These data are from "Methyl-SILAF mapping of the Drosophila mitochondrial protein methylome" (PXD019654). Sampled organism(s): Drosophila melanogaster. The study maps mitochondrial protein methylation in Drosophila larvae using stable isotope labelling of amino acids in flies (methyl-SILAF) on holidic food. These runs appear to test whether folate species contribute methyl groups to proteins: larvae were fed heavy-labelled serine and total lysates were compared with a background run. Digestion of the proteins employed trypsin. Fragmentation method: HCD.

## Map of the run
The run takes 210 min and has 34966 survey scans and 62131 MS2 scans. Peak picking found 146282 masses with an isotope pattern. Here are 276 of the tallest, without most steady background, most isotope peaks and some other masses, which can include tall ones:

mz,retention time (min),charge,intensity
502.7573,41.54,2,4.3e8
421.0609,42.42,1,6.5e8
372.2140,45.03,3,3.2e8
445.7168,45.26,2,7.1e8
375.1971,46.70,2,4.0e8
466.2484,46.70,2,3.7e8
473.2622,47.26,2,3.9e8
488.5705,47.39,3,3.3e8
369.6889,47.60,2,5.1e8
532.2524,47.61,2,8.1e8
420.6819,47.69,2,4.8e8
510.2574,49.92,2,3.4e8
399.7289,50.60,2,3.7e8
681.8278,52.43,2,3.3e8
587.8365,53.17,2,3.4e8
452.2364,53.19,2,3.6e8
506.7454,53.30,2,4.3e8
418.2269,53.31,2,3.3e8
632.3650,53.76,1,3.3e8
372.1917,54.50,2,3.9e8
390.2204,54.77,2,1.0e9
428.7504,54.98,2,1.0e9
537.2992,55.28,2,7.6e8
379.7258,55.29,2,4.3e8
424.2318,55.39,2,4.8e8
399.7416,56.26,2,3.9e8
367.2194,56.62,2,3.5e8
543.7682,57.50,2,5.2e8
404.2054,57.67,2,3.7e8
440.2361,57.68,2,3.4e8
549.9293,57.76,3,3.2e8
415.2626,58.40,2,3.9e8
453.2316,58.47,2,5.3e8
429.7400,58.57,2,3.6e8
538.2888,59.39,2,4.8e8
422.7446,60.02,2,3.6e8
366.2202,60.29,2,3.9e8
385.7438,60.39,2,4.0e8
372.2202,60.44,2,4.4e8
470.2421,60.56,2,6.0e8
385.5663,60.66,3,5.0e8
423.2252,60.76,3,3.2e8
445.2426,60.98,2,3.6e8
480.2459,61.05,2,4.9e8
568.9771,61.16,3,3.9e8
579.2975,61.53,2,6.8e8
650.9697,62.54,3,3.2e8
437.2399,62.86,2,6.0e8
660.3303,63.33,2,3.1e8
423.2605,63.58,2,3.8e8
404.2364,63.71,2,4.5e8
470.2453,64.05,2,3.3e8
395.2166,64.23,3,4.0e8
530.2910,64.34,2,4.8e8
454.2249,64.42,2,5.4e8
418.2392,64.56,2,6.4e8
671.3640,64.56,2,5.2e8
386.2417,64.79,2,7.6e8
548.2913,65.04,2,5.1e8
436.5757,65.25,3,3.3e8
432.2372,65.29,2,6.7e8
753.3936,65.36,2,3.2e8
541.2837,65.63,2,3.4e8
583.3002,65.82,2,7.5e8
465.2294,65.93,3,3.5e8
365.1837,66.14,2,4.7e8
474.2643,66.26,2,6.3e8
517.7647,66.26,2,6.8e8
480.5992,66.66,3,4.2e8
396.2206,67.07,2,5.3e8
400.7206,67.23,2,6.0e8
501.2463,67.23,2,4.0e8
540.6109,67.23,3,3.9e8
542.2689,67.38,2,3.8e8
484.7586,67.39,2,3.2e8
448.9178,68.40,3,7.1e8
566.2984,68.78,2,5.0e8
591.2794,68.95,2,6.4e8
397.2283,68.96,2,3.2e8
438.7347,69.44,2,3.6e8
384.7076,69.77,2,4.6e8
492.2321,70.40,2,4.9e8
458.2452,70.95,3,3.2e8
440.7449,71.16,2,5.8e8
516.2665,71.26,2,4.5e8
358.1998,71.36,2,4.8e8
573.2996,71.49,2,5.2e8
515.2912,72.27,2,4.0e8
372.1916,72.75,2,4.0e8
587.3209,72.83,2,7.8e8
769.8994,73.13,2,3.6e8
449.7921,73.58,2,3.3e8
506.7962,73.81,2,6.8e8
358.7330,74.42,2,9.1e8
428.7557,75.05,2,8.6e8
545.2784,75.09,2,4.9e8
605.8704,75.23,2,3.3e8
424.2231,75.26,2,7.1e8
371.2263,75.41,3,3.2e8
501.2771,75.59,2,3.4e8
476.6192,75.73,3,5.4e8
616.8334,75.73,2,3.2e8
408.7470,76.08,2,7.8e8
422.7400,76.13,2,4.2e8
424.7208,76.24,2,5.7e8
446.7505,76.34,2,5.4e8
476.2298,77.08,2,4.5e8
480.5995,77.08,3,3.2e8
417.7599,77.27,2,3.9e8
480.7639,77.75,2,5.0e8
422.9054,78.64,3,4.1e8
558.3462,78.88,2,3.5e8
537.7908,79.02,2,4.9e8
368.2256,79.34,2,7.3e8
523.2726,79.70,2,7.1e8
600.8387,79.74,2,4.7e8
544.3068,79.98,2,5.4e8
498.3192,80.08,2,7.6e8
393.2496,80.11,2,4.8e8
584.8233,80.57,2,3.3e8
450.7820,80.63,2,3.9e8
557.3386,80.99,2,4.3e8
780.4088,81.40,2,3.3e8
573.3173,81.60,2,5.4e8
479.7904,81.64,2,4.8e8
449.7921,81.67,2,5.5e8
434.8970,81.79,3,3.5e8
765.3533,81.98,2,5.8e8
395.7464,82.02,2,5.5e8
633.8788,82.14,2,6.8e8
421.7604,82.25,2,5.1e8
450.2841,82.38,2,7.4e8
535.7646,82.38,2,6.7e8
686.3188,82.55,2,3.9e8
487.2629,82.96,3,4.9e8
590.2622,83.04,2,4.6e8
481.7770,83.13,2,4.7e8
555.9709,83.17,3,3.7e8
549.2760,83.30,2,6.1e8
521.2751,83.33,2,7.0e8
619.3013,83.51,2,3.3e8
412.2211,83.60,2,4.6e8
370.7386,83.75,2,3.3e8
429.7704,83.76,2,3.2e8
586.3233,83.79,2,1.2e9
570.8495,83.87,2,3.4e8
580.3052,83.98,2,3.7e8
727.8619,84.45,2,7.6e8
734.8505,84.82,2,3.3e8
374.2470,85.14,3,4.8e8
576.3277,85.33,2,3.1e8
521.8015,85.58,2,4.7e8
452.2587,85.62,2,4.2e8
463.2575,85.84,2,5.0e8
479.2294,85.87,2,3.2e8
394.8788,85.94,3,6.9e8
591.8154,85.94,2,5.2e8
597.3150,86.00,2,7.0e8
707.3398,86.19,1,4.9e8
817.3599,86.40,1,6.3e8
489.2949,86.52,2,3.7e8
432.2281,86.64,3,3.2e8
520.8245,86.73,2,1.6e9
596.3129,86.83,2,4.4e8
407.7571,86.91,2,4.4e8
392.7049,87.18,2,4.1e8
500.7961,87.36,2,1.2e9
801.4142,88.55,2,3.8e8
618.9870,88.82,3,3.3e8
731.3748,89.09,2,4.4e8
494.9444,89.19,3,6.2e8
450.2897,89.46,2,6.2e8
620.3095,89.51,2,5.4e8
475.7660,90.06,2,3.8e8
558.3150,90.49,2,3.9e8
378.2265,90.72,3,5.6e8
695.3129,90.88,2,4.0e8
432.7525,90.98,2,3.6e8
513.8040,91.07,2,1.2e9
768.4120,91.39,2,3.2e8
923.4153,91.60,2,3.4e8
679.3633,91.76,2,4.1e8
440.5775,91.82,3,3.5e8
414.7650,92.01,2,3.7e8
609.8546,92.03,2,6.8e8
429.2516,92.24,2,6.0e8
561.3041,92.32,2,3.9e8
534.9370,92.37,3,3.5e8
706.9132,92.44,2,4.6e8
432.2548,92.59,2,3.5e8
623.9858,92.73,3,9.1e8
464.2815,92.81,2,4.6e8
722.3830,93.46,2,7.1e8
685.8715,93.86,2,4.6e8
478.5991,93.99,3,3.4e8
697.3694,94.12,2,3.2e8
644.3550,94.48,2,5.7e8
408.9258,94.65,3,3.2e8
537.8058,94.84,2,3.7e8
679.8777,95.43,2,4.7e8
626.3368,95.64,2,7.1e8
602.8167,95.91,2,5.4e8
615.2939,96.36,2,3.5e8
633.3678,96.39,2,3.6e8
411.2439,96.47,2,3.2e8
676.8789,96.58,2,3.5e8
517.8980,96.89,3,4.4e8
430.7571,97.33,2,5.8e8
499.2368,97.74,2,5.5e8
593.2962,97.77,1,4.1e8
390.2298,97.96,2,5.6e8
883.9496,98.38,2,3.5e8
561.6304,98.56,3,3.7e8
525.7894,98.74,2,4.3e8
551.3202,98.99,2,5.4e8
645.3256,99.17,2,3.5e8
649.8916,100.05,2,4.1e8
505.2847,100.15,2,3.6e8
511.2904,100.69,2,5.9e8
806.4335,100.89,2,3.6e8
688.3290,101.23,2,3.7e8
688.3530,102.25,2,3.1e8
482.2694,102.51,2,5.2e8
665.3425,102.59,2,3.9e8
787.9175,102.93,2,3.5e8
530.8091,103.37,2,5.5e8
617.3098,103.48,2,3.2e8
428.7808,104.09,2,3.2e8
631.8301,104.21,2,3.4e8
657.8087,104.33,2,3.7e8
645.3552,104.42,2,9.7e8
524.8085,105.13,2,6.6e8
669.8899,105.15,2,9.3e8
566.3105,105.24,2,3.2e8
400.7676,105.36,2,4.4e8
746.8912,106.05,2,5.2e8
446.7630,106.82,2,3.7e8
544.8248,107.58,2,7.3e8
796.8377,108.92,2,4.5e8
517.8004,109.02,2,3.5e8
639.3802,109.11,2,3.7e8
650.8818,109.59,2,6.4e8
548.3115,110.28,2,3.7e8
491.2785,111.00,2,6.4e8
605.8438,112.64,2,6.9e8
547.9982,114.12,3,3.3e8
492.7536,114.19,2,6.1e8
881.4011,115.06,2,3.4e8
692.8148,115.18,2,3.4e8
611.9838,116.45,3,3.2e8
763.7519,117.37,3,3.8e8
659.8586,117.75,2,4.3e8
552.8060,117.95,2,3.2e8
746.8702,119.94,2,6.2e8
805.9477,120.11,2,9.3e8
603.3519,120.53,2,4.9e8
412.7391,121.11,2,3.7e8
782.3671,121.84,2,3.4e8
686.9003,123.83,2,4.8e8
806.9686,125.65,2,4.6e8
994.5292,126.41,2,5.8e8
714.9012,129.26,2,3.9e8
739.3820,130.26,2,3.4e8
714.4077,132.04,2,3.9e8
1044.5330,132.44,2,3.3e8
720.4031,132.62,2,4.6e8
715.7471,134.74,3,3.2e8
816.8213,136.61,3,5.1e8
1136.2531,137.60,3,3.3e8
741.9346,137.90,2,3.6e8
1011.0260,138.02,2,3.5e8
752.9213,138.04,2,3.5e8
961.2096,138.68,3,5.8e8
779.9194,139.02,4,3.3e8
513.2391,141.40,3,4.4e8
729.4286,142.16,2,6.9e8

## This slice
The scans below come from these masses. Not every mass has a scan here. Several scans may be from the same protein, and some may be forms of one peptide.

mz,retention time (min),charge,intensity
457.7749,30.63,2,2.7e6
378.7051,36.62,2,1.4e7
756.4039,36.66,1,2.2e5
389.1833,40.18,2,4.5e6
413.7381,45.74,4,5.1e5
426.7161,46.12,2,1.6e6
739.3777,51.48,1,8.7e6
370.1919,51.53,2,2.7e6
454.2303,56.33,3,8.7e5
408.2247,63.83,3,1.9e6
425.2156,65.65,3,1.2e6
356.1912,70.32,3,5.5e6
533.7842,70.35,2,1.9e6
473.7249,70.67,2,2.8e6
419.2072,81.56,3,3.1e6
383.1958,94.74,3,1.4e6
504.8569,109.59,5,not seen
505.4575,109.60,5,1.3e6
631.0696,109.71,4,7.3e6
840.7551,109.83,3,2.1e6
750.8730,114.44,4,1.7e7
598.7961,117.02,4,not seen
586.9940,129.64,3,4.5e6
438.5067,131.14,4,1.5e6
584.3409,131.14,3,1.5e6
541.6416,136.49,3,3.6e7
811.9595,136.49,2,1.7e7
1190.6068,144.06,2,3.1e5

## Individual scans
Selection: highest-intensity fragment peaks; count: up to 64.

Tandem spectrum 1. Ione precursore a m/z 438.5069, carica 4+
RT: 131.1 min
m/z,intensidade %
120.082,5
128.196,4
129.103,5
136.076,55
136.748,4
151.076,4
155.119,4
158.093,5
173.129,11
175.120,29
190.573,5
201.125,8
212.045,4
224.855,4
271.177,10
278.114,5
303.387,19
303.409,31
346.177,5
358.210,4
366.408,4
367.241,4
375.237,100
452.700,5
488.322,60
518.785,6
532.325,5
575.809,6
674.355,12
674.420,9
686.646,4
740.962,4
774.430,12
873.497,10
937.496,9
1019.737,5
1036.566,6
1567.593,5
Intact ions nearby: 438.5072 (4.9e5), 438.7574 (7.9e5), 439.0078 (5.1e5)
Peak identities:
* 175.120 = y1 +R
* 375.237 = y3 +SL
* 488.322 = y4 +L
* 774.430 = b6
* 873.497 = b7 +V
* 1036.566 = b8 +Y
* 518.785 = b8^2
* 575.809 = b9^2 +N
* 158.093 = y1-NH3
* 271.177 = y2-NH3
* 358.210 = y3-NH3
* 173.129 = int(LS-CO)
* 201.125 = int(LS)
* 278.114 = int(YN)
* 120.082 = Imm-F
* 136.076 = Imm-Y
Top hit: KNRFEVVYNLLSLR (very high, 99%)
From: NADH dehydrogenase [ubiquinone] iron-sulfur protein 3, mitochondrial (ND-30, Q9VZU4)

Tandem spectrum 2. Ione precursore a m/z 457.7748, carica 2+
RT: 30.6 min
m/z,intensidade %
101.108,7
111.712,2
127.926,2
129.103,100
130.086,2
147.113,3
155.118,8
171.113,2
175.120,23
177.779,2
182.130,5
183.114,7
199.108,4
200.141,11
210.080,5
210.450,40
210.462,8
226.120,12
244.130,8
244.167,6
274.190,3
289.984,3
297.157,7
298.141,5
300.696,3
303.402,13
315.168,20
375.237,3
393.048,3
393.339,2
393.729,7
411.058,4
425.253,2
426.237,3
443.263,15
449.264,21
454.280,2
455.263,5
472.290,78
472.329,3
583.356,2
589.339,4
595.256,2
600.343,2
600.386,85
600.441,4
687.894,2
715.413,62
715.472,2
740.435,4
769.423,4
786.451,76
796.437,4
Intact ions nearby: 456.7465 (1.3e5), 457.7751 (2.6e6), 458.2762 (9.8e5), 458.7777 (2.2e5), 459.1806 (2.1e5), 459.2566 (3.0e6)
Peak identities:
* 175.120 = y1 +R
* 274.190 = y2 +V
* 375.237 = y3 +T
* 472.290 = y4 +P
* 600.386 = y5 +K
* 300.696 = y5^2
* 715.413 = y6 +D
* 786.451 = y7 +A
* 393.729 = y7^2
* 200.141 = b2 +KA
* 315.168 = b3 +D
* 443.263 = b4 +K
* 740.435 = b7 +PTV
* 454.280 = y4-H2O
* 455.263 = y4-NH3
* 583.356 = y5-NH3
* 769.423 = y7-NH3
* 182.130 = b2-H2O
* 183.114 = b2-NH3
* 297.157 = b3-H2O
* 298.141 = b3-NH3
* 425.253 = b4-H2O
* 426.237 = b4-NH3
* 101.108 = a1
* 449.264 = prec-NH3^2
* 171.113 = int(PT-CO)
* 199.108 = int(PT)
* 244.130 = int(DK)
Top hit: KADKPTVR (very high, 99%)
From: NADH dehydrogenase [ubiquinone] iron-sulfur protein 3, mitochondrial (ND-30, Q9VZU4)

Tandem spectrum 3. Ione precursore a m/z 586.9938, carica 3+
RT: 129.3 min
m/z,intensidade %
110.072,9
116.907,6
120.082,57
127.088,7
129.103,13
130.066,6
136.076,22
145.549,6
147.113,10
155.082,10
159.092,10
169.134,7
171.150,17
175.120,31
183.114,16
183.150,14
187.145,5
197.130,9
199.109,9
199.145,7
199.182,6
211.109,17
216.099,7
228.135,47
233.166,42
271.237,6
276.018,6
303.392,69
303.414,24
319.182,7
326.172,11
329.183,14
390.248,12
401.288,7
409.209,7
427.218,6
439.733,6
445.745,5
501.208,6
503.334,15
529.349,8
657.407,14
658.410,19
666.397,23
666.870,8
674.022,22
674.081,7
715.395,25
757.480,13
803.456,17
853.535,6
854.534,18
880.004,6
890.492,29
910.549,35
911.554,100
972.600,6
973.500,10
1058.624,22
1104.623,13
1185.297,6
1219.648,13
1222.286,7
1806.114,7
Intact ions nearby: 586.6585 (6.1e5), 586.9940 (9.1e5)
Peak identities: none
Top hit: no peptide assigned

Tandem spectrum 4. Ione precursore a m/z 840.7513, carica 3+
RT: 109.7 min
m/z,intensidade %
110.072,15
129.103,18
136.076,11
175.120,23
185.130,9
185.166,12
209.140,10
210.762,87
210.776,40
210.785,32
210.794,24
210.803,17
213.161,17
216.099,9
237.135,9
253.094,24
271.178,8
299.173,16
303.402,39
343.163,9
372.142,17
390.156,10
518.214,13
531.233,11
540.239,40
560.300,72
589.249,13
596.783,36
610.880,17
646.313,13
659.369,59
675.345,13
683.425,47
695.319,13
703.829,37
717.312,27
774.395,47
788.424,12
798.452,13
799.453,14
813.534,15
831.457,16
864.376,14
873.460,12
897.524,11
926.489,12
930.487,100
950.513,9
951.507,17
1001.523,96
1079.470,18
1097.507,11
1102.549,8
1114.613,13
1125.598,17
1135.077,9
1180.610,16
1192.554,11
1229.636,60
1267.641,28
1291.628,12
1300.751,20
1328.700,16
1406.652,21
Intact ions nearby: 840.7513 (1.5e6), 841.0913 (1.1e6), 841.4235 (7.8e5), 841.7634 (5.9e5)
Peak identities:
* 560.300 = y4
* 659.369 = y5 +V
* 774.395 = y6 +D
* 873.460 = y7 +V
* 930.487 = y8 +G
* 1001.523 = y9 +A
* 1114.613 = y10 +I
* 1229.636 = y11 +D
* 1328.700 = y12 +V
* 253.094 = b2 +DH
* 390.156 = b3 +H
* 518.214 = b4 +Q
* 589.249 = b5 +A
* 717.312 = b6 +Q
* 864.376 = b7 +F
* 1079.470 = b9 +TN
* 540.239 = b9^2
* 1192.554 = b10 +L
* 596.783 = b10^2
* 1291.628 = b11 +V
* 646.313 = b11^2
* 1406.652 = b12 +D
* 703.829 = b12^2
* 129.103 = y1-H2O
* 372.142 = b3-H2O
* 531.233 = b9-H2O^2
* 695.319 = b12-NH3^2
* 185.130 = int(IA)
* 185.166 = int(LV-CO)
* 213.161 = int(LV)
* 216.099 = int(TN)
* 343.163 = int(AGVD)
* 110.072 = Imm-H
Top hit: DHHQAQFTNLVDIAGVDVPC(cam)RK (high, 90%)
From: NADH dehydrogenase [ubiquinone] iron-sulfur protein 3, mitochondrial (ND-30, Q9VZU4)

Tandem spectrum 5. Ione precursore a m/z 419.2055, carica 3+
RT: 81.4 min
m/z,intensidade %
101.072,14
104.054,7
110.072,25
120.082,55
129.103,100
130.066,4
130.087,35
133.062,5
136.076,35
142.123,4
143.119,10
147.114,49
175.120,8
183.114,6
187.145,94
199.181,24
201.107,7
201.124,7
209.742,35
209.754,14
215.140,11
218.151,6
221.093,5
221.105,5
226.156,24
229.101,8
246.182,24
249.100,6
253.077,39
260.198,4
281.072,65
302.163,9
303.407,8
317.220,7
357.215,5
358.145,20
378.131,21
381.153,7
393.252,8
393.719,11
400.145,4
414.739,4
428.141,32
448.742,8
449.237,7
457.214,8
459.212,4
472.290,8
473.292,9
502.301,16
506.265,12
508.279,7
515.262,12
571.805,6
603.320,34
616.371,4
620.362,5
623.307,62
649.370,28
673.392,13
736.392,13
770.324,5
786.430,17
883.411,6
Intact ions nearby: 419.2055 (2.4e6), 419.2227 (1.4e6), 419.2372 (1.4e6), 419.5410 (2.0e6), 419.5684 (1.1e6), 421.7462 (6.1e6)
Peak identities:
* 147.114 = y1 +K
* 246.182 = y2 +V
* 506.265 = y4 +ME
* 603.320 = y5 +P
* 302.163 = y5^2
* 414.739 = y7^2 +PK
* 281.072 = b2 +C(pyrocam)H
* 428.141 = b3 +F
* 129.103 = y1-H2O
* 130.087 = y1-NH3
* 357.215 = y3-H2O
* 253.077 = a2
* 400.145 = a3
* 358.145 = int(PME)
* 457.214 = int(PMEV)
* 104.054 = Imm-M
* 110.072 = Imm-H
* 120.082 = Imm-F
Top hit: C(pyrocam)HFPKPMEVK (moderate, 75%); other (very low, 25%)
From: Large ribosomal subunit protein bL34m (mRpL34, Q0E959), if the peptide is right

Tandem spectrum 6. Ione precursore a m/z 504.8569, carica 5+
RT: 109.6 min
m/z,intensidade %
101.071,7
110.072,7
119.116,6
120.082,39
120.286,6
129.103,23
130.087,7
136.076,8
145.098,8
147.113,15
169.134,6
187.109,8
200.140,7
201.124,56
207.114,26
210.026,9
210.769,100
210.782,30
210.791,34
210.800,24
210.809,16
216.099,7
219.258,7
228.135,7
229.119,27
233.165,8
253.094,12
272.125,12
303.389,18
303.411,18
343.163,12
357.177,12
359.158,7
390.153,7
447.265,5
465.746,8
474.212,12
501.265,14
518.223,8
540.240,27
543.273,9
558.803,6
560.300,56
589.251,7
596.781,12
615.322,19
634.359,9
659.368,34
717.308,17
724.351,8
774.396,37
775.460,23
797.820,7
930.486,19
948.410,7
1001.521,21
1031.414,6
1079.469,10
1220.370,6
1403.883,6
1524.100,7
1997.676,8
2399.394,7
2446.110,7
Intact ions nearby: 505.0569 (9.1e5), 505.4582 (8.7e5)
The same neutral mass as scan 4, in a different charge state and at about the same time. Recurring here: scan 4's b9, b9^2, b10^2, y4, y5, y6, y8 and y9.
Peak identities:
* 147.113 = y1 +K
* 560.300 = y4 +PC(cam)R
* 659.368 = y5 +V
* 774.396 = y6 +D
* 930.486 = y8 +GV
* 465.746 = y8^2
* 1001.521 = y9 +A
* 501.265 = y9^2
* 615.322 = y11^2 +DI
* 253.094 = b2 +DH
* 390.153 = b3 +H
* 589.251 = b5 +QA
* 717.308 = b6 +Q
* 359.158 = b6^2
* 1079.469 = b9 +FTN
* 540.240 = b9^2
* 596.781 = b10^2 +L
* 129.103 = y1-H2O
* 130.087 = y1-NH3
* 543.273 = y4-NH3
* 474.212 = b8-H2O^2
* 228.135 = int(AGV)
* 272.125 = int(GVD)
* 343.163 = int(AGVD)
* 357.177 = int(DIAG)
* 101.071 = Imm-Q
* 110.072 = Imm-H
* 120.082 = Imm-F
Top hit: DHHQAQFTNLVDIAGVDVPC(cam)RK (very high, 99%)
From: NADH dehydrogenase [ubiquinone] iron-sulfur protein 3, mitochondrial (ND-30, Q9VZU4)

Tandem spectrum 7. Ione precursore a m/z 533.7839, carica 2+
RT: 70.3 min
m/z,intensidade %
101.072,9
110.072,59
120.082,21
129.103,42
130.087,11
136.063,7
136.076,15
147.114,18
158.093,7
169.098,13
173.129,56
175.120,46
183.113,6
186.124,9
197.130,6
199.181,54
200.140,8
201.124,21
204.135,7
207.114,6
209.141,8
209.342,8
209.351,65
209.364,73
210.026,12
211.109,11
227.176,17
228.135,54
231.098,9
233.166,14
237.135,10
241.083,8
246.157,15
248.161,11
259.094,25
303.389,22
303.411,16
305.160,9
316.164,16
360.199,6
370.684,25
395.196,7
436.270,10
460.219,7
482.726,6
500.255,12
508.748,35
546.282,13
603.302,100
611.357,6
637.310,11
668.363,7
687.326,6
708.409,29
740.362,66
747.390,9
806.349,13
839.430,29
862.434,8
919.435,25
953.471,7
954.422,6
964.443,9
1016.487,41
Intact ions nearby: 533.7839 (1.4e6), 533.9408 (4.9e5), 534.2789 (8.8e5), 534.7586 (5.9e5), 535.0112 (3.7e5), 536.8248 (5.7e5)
Peak identities:
* 175.120 = y1 +R
* 246.157 = y2 +A
* 360.199 = y3 +N
* 546.282 = y4 +W
* 603.302 = y5 +G
* 740.362 = y6 +H
* 370.684 = y6^2
* 839.430 = y7 +V
* 953.471 = y8 +N
* 228.135 = b2 +IN
* 158.093 = y1-NH3
* 211.109 = b2-NH3
* 200.140 = a2
* 110.072 = Imm-H
Top hit: INVHGWNAR (very high, 99%)
From: Large ribosomal subunit protein bL34m (mRpL34, Q0E959)

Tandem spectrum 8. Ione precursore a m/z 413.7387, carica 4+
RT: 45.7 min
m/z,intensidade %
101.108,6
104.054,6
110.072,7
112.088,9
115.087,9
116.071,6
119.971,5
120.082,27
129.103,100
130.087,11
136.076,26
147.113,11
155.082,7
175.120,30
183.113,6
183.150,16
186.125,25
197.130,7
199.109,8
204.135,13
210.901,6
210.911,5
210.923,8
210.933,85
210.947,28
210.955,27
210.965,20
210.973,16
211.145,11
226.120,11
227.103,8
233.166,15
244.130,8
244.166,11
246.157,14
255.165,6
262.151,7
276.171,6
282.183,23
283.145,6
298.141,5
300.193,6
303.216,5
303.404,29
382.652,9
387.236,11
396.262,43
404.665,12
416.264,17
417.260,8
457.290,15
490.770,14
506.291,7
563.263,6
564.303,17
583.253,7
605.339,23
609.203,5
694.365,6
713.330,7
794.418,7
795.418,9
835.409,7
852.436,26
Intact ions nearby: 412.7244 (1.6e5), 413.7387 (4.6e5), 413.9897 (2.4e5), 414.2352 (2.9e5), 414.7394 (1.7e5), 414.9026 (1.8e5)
Peak identities:
* 175.120 = y1 +R
* 246.157 = y2 +A
* 416.264 = y4 +AV
* 506.291 = y9^2
* 605.339 = y11^2 +PT
* 183.113 = b2-NH3
* 298.141 = b3-NH3
* 262.151 = b5-NH3^2
* 101.108 = a1
* 112.088 = Imm-R-NH3
Top hit: KADKPTVRQPDAVAR (high, 90%)
From: NADH dehydrogenase [ubiquinone] iron-sulfur protein 3, mitochondrial (ND-30, Q9VZU4)
Another precursor seems to contribute: IFKGTNYNKR, 3+, precursor 414.23. Ions: y2 303.216, y3 417.260, y5 694.365, y6 795.418, y7 852.436

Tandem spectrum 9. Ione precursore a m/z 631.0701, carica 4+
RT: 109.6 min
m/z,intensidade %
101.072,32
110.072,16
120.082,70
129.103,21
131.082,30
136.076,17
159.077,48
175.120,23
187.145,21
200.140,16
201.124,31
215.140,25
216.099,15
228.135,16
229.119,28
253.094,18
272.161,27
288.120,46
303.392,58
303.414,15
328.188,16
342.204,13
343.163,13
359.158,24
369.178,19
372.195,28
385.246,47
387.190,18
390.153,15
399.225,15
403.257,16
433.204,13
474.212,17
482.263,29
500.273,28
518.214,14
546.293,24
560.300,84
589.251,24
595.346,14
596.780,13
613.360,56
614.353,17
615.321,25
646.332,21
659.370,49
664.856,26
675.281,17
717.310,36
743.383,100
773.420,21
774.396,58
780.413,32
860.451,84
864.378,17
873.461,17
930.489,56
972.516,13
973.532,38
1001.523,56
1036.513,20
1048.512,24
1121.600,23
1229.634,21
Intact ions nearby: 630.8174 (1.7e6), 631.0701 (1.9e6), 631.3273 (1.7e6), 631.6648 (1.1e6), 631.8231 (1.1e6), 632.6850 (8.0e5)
Peak identities:
* 560.300 = y4
* 659.370 = y5 +V
* 774.396 = y6 +D
* 873.461 = y7 +V
* 930.489 = y8 +G
* 1001.523 = y9 +A
* 1229.634 = y11 +DI
* 615.321 = y11^2
* 664.856 = y12^2 +V
* 253.094 = b2 +DH
* 390.153 = b3 +H
* 518.214 = b4 +Q
* 589.251 = b5 +A
* 717.310 = b6 +Q
* 359.158 = b6^2
* 864.378 = b7 +F
* 596.780 = b10^2 +TNL
* 129.103 = y1-H2O
* 474.212 = b8-H2O^2
* 228.135 = int(AGV)
* 328.188 = int(LVD)
* 343.163 = int(AGVD)
* 399.225 = int(VDIA)
* 101.072 = Imm-Q
* 110.072 = Imm-H
* 120.082 = Imm-F
Top hit: DHHQAQFTNLVDIAGVDVPC(cam)RK selected as M+1 (very high, 99%)
From: NADH dehydrogenase [ubiquinone] iron-sulfur protein 3, mitochondrial (ND-30, Q9VZU4)

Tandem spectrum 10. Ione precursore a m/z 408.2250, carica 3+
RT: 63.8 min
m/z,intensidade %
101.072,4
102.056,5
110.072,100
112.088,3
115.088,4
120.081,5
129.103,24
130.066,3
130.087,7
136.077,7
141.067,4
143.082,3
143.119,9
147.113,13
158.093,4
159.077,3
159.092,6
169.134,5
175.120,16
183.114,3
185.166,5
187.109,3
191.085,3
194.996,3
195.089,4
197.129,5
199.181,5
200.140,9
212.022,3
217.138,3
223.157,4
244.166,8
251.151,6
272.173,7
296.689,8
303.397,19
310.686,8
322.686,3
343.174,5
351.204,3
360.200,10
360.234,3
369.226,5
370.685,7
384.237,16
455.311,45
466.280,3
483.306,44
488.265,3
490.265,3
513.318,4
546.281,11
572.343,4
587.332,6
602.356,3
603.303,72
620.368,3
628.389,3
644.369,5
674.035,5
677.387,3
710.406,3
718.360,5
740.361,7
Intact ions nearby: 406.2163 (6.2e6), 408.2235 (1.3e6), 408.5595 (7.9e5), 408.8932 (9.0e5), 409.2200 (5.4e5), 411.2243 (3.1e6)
Compared with scan 7, this peptide measures about 156.10 Da heavier. The peaks in common include that scan's y1, y3, y4, y5, y6 and y6^2. Shifted by that mass: scan 7's b2 to 384.237 (b3 here).
Peak identities:
* 175.120 = y1 +R
* 360.200 = y3 +NA
* 546.281 = y4 +W
* 603.303 = y5 +G
* 740.361 = y6 +H
* 370.685 = y6^2
* 384.237 = b3 +RIN
* 483.306 = b4 +V
* 620.368 = b5 +H
* 310.686 = b5^2
* 677.387 = b6 +G
* 158.093 = y1-NH3
* 343.174 = y3-NH3
* 466.280 = b4-NH3
* 602.356 = b5-H2O
* 455.311 = a4
* 195.089 = int(HG)
* 110.072 = Imm-H
* 112.088 = Imm-R-NH3
* 159.092 = Imm-W
Top hit: RINVHGWNAR (very high, 99%)
From: Large ribosomal subunit protein bL34m (mRpL34, Q0E959)

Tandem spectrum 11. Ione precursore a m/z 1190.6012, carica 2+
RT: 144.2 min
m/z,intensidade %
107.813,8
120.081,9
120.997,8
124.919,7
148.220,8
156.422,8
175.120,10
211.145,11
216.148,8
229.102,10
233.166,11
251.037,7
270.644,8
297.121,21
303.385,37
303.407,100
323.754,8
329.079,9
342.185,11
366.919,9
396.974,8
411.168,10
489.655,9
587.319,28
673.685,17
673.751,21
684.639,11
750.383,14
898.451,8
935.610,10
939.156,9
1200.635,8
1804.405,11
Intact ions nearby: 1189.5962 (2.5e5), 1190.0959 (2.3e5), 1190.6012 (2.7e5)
Peak identities:
* 175.120 = y1 +R
* 587.319 = y5
* 750.383 = y6 +Y
* 211.145 = b2 +IP
* 342.185 = b3 +M
* 120.081 = Imm-F
Top hit: IPMMFGGTSFEGLLFYPEVSR selected as M+2 (high, 85%); other (very low, 15%)
From: Carboxylic ester hydrolase (alpha-Est10, A0A0B4K6L1)

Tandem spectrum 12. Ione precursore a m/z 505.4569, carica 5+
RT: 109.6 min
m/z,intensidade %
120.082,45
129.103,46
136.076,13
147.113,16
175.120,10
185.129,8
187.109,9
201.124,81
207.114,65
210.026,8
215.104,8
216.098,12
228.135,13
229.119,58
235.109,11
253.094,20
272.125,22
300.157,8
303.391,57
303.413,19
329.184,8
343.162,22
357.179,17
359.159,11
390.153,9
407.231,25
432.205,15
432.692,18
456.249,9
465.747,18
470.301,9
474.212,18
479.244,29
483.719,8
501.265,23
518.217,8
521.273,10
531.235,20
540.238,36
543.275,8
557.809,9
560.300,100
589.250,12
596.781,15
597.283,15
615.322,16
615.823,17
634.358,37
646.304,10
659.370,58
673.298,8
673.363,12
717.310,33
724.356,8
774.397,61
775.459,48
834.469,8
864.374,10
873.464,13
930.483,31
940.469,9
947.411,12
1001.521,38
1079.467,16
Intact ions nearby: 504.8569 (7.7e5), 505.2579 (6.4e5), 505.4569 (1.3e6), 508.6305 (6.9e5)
Peak identities:
* 147.113 = y1 +K
* 560.300 = y4 +PC(cam)R
* 659.370 = y5 +V
* 774.397 = y6 +D
* 873.464 = y7 +V
* 930.483 = y8 +G
* 465.747 = y8^2
* 1001.521 = y9 +A
* 501.265 = y9^2
* 557.809 = y10^2 +I
* 615.322 = y11^2 +D
* 253.094 = b2 +DH
* 390.153 = b3 +H
* 518.217 = b4 +Q
* 589.250 = b5 +A
* 717.310 = b6 +Q
* 359.159 = b6^2
* 864.374 = b7 +F
* 432.692 = b7^2
* 1079.467 = b9 +TN
* 540.238 = b9^2
* 596.781 = b10^2 +L
* 129.103 = y1-H2O
* 543.275 = y4-NH3
* 947.411 = b8-H2O
* 474.212 = b8-H2O^2
* 531.235 = b9-H2O^2
* 185.129 = int(IA)
* 187.109 = int(VD-CO)
* 201.124 = int(DI-CO)
* 215.104 = int(VD)
* 216.098 = int(TN)
* 228.135 = int(NL)
* 229.119 = int(DI)
* 272.125 = int(GVD)
* 300.157 = int(DIA)
* 329.184 = int(TNL)
* 343.162 = int(AGVD)
* 357.179 = int(DIAG)
* 120.082 = Imm-F
* 597.283 = b10^2+i
* 615.823 = y11^2+i
Top hit: DHHQAQFTNLVDIAGVDVPC(cam)RK selected as M+3 (very high, 99%)
From: NADH dehydrogenase [ubiquinone] iron-sulfur protein 3, mitochondrial (ND-30, Q9VZU4)

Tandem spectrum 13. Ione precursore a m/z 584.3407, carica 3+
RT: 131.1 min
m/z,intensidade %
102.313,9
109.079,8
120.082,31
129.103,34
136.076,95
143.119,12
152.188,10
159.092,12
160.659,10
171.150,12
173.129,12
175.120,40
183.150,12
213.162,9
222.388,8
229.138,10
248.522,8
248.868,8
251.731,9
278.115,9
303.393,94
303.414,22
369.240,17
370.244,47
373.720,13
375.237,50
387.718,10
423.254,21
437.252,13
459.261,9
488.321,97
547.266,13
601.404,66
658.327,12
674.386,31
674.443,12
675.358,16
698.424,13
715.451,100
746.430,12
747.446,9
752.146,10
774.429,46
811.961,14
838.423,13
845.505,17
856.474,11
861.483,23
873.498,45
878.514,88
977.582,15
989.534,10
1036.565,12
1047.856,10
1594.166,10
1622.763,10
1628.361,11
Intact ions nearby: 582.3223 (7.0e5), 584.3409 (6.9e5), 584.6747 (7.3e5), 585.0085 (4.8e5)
The same neutral mass as scan 1, in a different charge state and at about the same time. Recurring here: that scan's b6, b7, b8, y1, y3 and y4.
Peak identities:
* 175.120 = y1 +R
* 375.237 = y3 +SL
* 488.321 = y4 +L
* 601.404 = y5 +L
* 715.451 = y6 +N
* 878.514 = y7 +Y
* 977.582 = y8 +V
* 811.961 = y13^2
* 675.358 = b5
* 774.429 = b6 +V
* 387.718 = b6^2
* 873.498 = b7 +V
* 437.252 = b7^2
* 1036.565 = b8 +Y
* 698.424 = y6-NH3
* 861.483 = y7-NH3
* 746.430 = y12-NH3^2
* 856.474 = b7-NH3
* 845.505 = a7
* 278.115 = int(YN)
* 547.266 = int(NRFE)
* 120.082 = Imm-F
* 136.076 = Imm-Y
Top hit: KNRFEVVYNLLSLR (very high, 99%)
From: NADH dehydrogenase [ubiquinone] iron-sulfur protein 3, mitochondrial (ND-30, Q9VZU4)

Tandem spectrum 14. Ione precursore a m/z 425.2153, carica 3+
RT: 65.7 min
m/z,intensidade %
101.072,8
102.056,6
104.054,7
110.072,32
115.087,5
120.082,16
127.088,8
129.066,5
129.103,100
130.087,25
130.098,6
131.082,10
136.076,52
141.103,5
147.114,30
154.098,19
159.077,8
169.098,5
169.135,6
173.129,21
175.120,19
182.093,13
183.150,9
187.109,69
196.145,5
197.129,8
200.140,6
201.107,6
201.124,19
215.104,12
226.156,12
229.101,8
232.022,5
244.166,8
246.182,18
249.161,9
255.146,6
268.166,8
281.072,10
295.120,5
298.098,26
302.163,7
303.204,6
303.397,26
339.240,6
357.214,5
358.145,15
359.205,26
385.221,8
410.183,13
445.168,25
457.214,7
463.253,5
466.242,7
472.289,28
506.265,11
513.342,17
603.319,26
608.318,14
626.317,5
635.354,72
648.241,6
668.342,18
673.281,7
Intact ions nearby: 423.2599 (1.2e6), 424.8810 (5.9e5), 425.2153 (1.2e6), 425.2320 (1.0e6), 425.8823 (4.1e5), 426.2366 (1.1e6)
Peak identities:
* 147.114 = y1 +K
* 246.182 = y2 +V
* 506.265 = y4 +ME
* 603.319 = y5 +P
* 302.163 = y5^2
* 298.098 = b2 +C(cam)H
* 445.168 = b3 +F
* 129.103 = y1-H2O
* 130.087 = y1-NH3
* 357.214 = y3-H2O
* 358.145 = int(PME)
* 457.214 = int(PMEV)
* 102.056 = Imm-E
* 104.054 = Imm-M
* 110.072 = Imm-H
* 120.082 = Imm-F
Top hit: C(cam)HFPKPMEVK selected as M+1 (very high, 99%)
From: Large ribosomal subunit protein bL34m (mRpL34, Q0E959)

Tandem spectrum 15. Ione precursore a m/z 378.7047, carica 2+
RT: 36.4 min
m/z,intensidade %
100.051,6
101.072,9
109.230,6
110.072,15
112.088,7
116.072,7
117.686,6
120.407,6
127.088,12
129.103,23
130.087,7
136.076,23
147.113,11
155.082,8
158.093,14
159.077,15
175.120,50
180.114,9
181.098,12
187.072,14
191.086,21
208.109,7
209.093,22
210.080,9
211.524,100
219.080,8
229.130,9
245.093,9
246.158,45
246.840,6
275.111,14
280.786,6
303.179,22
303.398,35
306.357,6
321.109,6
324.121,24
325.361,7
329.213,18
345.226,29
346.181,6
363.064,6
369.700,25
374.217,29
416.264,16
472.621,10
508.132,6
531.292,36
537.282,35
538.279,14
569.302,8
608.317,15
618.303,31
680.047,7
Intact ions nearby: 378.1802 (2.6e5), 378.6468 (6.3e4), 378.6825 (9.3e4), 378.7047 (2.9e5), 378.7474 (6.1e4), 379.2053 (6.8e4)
Compared with scan 8, the neutral mass is about 895.53 Da lighter. Shared peaks include scan 8's y1, y2 and y4.
Peak identities:
* 175.120 = y1 +R
* 246.158 = y2 +A
* 345.226 = y3 +V
* 416.264 = y4 +A
* 531.292 = y5 +D
* 158.093 = y1-NH3
* 229.130 = y2-NH3
* 208.109 = b2-H2O
* 209.093 = b2-NH3
* 324.121 = b3-NH3
* 101.072 = a1
* 369.700 = prec-H2O^2
* 112.088 = Imm-R-NH3
Top hit: QPDAVAR (very high, 99%)
From: NADH dehydrogenase [ubiquinone] iron-sulfur protein 3, mitochondrial (ND-30, Q9VZU4)

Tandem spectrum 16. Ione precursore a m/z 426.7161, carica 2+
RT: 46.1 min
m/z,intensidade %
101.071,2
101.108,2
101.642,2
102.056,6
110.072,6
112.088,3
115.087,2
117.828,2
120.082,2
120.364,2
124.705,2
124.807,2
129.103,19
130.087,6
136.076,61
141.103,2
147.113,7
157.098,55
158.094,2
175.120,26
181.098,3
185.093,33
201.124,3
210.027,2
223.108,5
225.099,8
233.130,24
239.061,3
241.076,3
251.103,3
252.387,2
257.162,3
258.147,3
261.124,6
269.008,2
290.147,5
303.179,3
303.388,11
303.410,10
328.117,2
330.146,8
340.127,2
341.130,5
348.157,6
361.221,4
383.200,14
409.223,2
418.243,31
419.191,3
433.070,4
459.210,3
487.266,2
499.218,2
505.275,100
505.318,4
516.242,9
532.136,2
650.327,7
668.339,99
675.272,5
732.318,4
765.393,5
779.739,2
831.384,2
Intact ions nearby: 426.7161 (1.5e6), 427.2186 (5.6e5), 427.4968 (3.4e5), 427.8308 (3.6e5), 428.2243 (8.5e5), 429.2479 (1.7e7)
Peak identities:
* 175.120 = y1 +R
* 361.221 = y3 +SV
* 418.243 = y4 +G
* 505.275 = y5 +S
* 668.339 = y6 +Y
* 765.393 = y7 +P
* 383.200 = y7^2
* 185.093 = b2 +SP
* 348.157 = b3 +Y
* 158.094 = y1-NH3
* 257.162 = y2-NH3
* 487.266 = y5-H2O
* 650.327 = y6-H2O
* 330.146 = b3-H2O
* 157.098 = a2
* 223.108 = int(YS-CO)
* 233.130 = int(PY-CO)
* 251.103 = int(YS)
* 261.124 = int(PY)
* 112.088 = Imm-R-NH3
* 136.076 = Imm-Y
Top hit: SPYSGSVR (very high, 99%)
From: Ubiquinol-cytochrome c reductase complex assembly factor 5 (sloth1, Q9W3T5)

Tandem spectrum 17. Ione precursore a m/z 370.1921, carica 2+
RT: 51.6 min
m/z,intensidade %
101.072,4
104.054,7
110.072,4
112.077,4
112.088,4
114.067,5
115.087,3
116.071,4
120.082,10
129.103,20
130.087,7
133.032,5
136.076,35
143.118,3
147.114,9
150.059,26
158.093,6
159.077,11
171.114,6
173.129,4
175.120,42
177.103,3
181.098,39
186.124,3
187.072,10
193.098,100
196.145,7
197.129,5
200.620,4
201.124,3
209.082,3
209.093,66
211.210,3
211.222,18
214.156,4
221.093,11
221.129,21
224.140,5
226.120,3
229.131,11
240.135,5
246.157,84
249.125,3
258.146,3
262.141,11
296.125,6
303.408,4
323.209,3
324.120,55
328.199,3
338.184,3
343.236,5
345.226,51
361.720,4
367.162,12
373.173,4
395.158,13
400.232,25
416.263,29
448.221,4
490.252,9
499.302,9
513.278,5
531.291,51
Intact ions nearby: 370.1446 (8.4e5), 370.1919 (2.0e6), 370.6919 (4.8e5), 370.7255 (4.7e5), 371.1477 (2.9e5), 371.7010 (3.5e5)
Relative to scan 15, this peptide measures about 17.03 Da lighter. Recurring here: scan 15's y1, y2, y3, y4 and y5.
Peak identities:
* 175.120 = y1 +R
* 246.157 = y2 +A
* 345.226 = y3 +V
* 416.263 = y4 +A
* 531.291 = y5 +D
* 209.093 = b2 +(pyro)-QP
* 324.120 = b3 +D
* 395.158 = b4 +A
* 158.093 = y1-NH3
* 229.131 = y2-NH3
* 328.199 = y3-NH3
* 513.278 = y5-H2O
* 181.098 = a2
* 296.125 = a3
* 367.162 = a4
* 143.118 = int(AV-CO)
* 159.077 = int(DA-CO)
* 171.114 = int(AV)
* 187.072 = int(DA)
* 101.072 = Imm-Q
* 112.088 = Imm-R-NH3
Top hit: (pyro)-QPDAVAR (very high, 98%)
From: NADH dehydrogenase [ubiquinone] iron-sulfur protein 3, mitochondrial (ND-30, Q9VZU4)

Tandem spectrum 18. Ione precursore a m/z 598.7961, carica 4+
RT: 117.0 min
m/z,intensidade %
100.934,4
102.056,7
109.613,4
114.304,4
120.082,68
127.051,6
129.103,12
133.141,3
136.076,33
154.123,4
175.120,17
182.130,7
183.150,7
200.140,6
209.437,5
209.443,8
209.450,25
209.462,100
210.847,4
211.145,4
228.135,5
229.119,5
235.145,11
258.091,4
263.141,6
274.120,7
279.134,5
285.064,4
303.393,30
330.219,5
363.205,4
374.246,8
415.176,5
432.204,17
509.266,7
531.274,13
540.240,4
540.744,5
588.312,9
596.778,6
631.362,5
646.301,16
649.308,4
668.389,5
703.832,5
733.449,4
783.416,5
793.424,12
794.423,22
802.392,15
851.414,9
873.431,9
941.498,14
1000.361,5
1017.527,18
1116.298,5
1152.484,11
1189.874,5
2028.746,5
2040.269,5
Compared with scan 4, this peptide measures about 128.08 Da lighter. Shared peaks include scan 4's b9^2, b10^2 and b12^2. Shifted by that mass: scan 4's y8 to 802.392 (y7 here), y9 to 873.431 (y8 here).
Peak identities:
* 175.120 = y1 +R
* 432.204 = y3 +PC(cam)
* 531.274 = y4 +V
* 646.301 = y5 +D
* 802.392 = y7 +GV
* 873.431 = y8 +A
* 127.051 = b2^2 +DH
* 540.240 = b9^2
* 596.778 = b10^2 +L
* 703.832 = b12^2 +VD
* 415.176 = y3-NH3
* 228.135 = int(AGV)
* 120.082 = Imm-F
* 540.744 = b9^2+i
Top hit: DHHQAQFTNLVDIAGVDVPC(cam)R (very high, 99%)
From: NADH dehydrogenase [ubiquinone] iron-sulfur protein 3, mitochondrial (ND-30, Q9VZU4)

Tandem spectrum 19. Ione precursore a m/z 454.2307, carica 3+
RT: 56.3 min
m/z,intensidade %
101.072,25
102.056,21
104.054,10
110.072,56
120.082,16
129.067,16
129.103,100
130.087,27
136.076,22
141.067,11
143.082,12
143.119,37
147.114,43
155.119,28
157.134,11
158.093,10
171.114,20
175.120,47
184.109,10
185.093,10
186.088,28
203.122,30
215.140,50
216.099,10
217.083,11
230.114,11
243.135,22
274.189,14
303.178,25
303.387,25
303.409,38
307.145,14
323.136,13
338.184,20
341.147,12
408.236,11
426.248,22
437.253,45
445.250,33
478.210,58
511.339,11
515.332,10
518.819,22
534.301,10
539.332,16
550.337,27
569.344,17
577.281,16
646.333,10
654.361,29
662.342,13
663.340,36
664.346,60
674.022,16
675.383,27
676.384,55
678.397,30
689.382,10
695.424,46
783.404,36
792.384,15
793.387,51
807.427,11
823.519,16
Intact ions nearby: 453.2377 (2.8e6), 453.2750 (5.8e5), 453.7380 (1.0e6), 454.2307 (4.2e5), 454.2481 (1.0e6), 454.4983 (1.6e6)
Peak identities:
* 147.114 = y1 +K
* 307.145 = y2 +C(cam)
* 478.210 = y4 +GN
* 577.281 = y5 +V
* 426.248 = b4
* 539.332 = b5 +L
* 654.361 = b6 +D
* 783.404 = b7 +E
* 129.103 = y1-H2O
* 130.087 = y1-NH3
* 408.236 = b4-H2O
* 511.339 = a5
* 102.056 = Imm-E
Top hit: RPATLDEVGNC(cam)K selected as M+1 (very high, 99%)
From: Carboxylic ester hydrolase (alpha-Est10, A0A0B4K6L1)

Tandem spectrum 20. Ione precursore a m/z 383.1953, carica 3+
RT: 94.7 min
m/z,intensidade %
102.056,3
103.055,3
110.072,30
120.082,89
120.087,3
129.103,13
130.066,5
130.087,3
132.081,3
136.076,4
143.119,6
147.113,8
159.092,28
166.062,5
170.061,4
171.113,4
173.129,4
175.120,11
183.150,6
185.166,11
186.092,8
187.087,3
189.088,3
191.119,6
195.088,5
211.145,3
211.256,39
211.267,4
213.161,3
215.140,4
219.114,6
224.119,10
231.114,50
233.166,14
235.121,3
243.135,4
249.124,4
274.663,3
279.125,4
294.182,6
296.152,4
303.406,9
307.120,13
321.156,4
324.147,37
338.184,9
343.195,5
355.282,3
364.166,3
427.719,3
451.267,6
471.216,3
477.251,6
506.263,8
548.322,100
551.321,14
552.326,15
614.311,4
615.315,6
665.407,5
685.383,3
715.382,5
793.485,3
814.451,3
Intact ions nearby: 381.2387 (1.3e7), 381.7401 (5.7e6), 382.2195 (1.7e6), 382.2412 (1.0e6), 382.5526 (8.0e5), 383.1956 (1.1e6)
Peak identities:
* 175.120 = y1 +R
* 338.184 = y2 +Y
* 451.267 = y3 +I
* 548.322 = y4 +P
* 274.663 = y4^2
* 685.383 = y5 +H
* 343.195 = y5^2
* 321.156 = y2-NH3
* 427.719 = y6-NH3^2
* 102.056 = a1
* 249.124 = a2
* 183.150 = int(PI-CO)
* 211.145 = int(PI)
* 235.121 = int(HP)
* 296.152 = int(WH-CO)
* 324.147 = int(WH)
* 471.216 = int(FWH)
* 110.072 = Imm-H
* 120.082 = Imm-F
* 136.076 = Imm-Y
* 159.092 = Imm-W
Top hit: EFWHPIYR (very high, 98%)
From: Carboxylic ester hydrolase (alpha-Est10, A0A0B4K6L1)

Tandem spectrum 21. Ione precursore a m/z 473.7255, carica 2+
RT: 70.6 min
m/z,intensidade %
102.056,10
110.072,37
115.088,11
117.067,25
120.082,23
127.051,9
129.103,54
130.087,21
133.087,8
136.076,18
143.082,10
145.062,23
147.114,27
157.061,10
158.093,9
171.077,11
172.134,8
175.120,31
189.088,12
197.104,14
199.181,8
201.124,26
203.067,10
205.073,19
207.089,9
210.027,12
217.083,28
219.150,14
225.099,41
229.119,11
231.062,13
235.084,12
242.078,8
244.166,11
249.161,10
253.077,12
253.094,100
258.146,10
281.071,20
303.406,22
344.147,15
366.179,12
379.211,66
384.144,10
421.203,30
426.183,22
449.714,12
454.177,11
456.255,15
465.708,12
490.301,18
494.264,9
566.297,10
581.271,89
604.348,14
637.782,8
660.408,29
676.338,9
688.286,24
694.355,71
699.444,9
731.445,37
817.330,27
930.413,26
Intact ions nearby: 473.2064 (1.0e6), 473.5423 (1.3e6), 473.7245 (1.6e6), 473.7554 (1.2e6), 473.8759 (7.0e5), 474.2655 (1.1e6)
Peak identities:
* 175.120 = y1 +R
* 379.211 = y3 +FG
* 581.271 = y5 +SD
* 694.355 = y6 +L
* 253.094 = b2 +(fo)-SH
* 366.179 = b3 +L
* 158.093 = y1-NH3
* 235.084 = b2-H2O
* 225.099 = a2
* 110.072 = Imm-H
* 120.082 = Imm-F
Top hit: (fo)-SHLSDFGR (moderate, 75%); S(fo)HLSDFGR (very low, 10%); other (very low, 15%)
From: NADH dehydrogenase [ubiquinone] iron-sulfur protein 3, mitochondrial (ND-30, Q9VZU4)

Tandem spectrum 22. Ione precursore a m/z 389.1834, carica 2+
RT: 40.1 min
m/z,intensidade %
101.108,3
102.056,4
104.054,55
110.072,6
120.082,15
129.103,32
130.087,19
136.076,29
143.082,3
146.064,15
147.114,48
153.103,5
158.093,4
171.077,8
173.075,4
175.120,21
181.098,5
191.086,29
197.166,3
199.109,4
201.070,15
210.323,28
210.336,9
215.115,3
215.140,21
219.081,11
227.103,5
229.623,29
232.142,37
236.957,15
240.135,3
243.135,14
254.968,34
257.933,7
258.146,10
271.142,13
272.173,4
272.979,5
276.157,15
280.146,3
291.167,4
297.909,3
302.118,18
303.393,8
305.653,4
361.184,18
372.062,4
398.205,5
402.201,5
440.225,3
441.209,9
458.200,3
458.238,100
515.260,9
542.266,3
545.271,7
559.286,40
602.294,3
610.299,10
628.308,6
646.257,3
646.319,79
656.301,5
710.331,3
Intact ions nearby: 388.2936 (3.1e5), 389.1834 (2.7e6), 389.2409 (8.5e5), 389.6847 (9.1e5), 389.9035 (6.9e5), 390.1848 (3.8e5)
Peak identities:
* 175.120 = y1 +R
* 232.142 = y2 +G
* 361.184 = y3 +E
* 458.238 = y4 +P
* 229.623 = y4^2
* 559.286 = y5 +T
* 280.146 = y5^2
* 646.319 = y6 +S
* 219.081 = b2 +MS
* 158.093 = y1-NH3
* 215.115 = y2-NH3
* 440.225 = y4-H2O
* 441.209 = y4-NH3
* 271.142 = y5-H2O^2
* 628.308 = y6-H2O
* 201.070 = b2-H2O
* 302.118 = b3-H2O
* 191.086 = a2
* 181.098 = int(TP-H2O)
* 199.109 = int(TP)
* 227.103 = int(PE)
* 102.056 = Imm-E
* 104.054 = Imm-M
Top hit: MSTPEGR (very high, 99%)
From: Large ribosomal subunit protein bL34m (mRpL34, Q0E959)

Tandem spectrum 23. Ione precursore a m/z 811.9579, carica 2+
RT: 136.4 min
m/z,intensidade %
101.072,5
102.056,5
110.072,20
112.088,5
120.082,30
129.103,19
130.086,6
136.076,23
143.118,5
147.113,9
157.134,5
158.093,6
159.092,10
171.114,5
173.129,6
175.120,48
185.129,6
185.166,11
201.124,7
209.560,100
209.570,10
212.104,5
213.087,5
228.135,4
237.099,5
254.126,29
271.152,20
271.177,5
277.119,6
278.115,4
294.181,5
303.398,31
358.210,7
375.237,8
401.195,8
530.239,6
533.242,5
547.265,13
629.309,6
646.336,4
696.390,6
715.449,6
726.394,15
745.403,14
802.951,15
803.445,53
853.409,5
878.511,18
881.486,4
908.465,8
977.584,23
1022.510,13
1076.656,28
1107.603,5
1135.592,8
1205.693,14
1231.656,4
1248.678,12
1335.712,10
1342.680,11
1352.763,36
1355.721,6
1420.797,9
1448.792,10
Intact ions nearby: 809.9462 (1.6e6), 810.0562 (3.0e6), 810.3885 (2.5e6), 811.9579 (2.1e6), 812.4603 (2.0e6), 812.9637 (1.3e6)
Against scan 1, this peptide measures about 128.10 Da lighter. Shared peaks include scan 1's y1 and y3. Shifted by that mass: that scan's b6 to 646.336 (b5 here), b7 to 745.403 (b6 here), b8 to 908.465 (b7 here).
Peak identities:
* 175.120 = y1 +R
* 375.237 = y3 +SL
* 715.449 = y6 +NLL
* 878.511 = y7 +Y
* 977.584 = y8 +V
* 1076.656 = y9 +V
* 1205.693 = y10 +E
* 1352.763 = y11 +F
* 271.152 = b2 +NR
* 547.265 = b4 +FE
* 646.336 = b5 +V
* 745.403 = b6 +V
* 908.465 = b7 +Y
* 1022.510 = b8 +N
* 1135.592 = b9 +L
* 1248.678 = b10 +L
* 1335.712 = b11 +S
* 1448.792 = b12 +L
* 158.093 = y1-NH3
* 271.177 = y2-NH3
* 358.210 = y3-NH3
* 254.126 = b2-NH3
* 401.195 = b3-NH3
* 530.239 = b4-NH3
* 629.309 = b5-NH3
* 1231.656 = b10-NH3
* 1107.603 = a9
* 1420.797 = a12
* 802.951 = prec-H2O^2
* 803.445 = prec-NH3^2
* 173.129 = int(LS-CO)
* 201.124 = int(LS)
* 228.135 = int(NL)
* 277.119 = int(FE)
* 278.115 = int(YN)
* 102.056 = Imm-E
* 112.088 = Imm-R-NH3
* 120.082 = Imm-F
* 136.076 = Imm-Y
Top hit: NRFEVVYNLLSLR (very high, 99%)
From: NADH dehydrogenase [ubiquinone] iron-sulfur protein 3, mitochondrial (ND-30, Q9VZU4)

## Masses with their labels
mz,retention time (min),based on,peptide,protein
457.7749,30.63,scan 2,KADKPTVR,ND-30
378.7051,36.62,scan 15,QPDAVAR,ND-30
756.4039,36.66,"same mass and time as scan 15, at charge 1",QPDAVAR,ND-30
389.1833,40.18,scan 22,MSTPEGR,mRpL34
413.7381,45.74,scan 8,KADKPTVRQPDAVAR,ND-30
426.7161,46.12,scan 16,SPYSGSVR,sloth1
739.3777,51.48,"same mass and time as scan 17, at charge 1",(pyro)-QPDAVAR,ND-30
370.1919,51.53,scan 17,(pyro)-QPDAVAR,ND-30
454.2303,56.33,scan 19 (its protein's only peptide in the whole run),RPATLDEVGNC(cam)K selected as M+1,alpha-Est10 (rests on one peptide)
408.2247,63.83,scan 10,RINVHGWNAR,mRpL34
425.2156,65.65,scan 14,C(cam)HFPKPMEVK selected as M+1,mRpL34
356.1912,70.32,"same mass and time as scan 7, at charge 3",INVHGWNAR,mRpL34
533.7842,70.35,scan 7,INVHGWNAR,mRpL34
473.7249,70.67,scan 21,(fo)-SHLSDFGR (site uncertain),ND-30
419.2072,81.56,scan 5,C(pyrocam)HFPKPMEVK (uncertain),"mRpL34, if the peptide is right"
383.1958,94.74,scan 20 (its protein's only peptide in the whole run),EFWHPIYR,alpha-Est10 (rests on one peptide)
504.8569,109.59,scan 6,DHHQAQFTNLVDIAGVDVPC(cam)RK,ND-30
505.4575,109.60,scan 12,DHHQAQFTNLVDIAGVDVPC(cam)RK selected as M+3,ND-30
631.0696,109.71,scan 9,DHHQAQFTNLVDIAGVDVPC(cam)RK selected as M+1,ND-30
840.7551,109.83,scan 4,DHHQAQFTNLVDIAGVDVPC(cam)RK,ND-30
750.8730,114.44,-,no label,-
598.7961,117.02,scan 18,DHHQAQFTNLVDIAGVDVPC(cam)R,ND-30
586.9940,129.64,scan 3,no label,-
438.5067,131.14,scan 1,KNRFEVVYNLLSLR,ND-30
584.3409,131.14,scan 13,KNRFEVVYNLLSLR,ND-30
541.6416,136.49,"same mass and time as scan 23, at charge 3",NRFEVVYNLLSLR,ND-30
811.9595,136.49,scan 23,NRFEVVYNLLSLR,ND-30
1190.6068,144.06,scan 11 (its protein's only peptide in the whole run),IPMMFGGTSFEGLLFYPEVSR selected as M+2,alpha-Est10 (rests on one peptide)

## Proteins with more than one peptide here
- Scans 1, 2, 4, 6, 8, 9, 12, 13, 15, 17, 18, 21 and 23: 8 peptides of NADH dehydrogenase [ubiquinone] iron-sulfur protein 3, mitochondrial (ND-30, Q9VZU4). These scans cover residues 43-65 and 104-138 of its 265 residues.
- Scans 7, 10, 14 and 22: 4 peptides of Large ribosomal subunit protein bL34m (mRpL34, Q0E959). These scans cover residues 39-65 of its 81 residues. Scan 5 may belong here too.
- Scans 11, 19 and 20: 3 peptides of Carboxylic ester hydrolase (alpha-Est10, A0A0B4K6L1). These scans cover residues 357-389 and 438-445 of its 581 residues.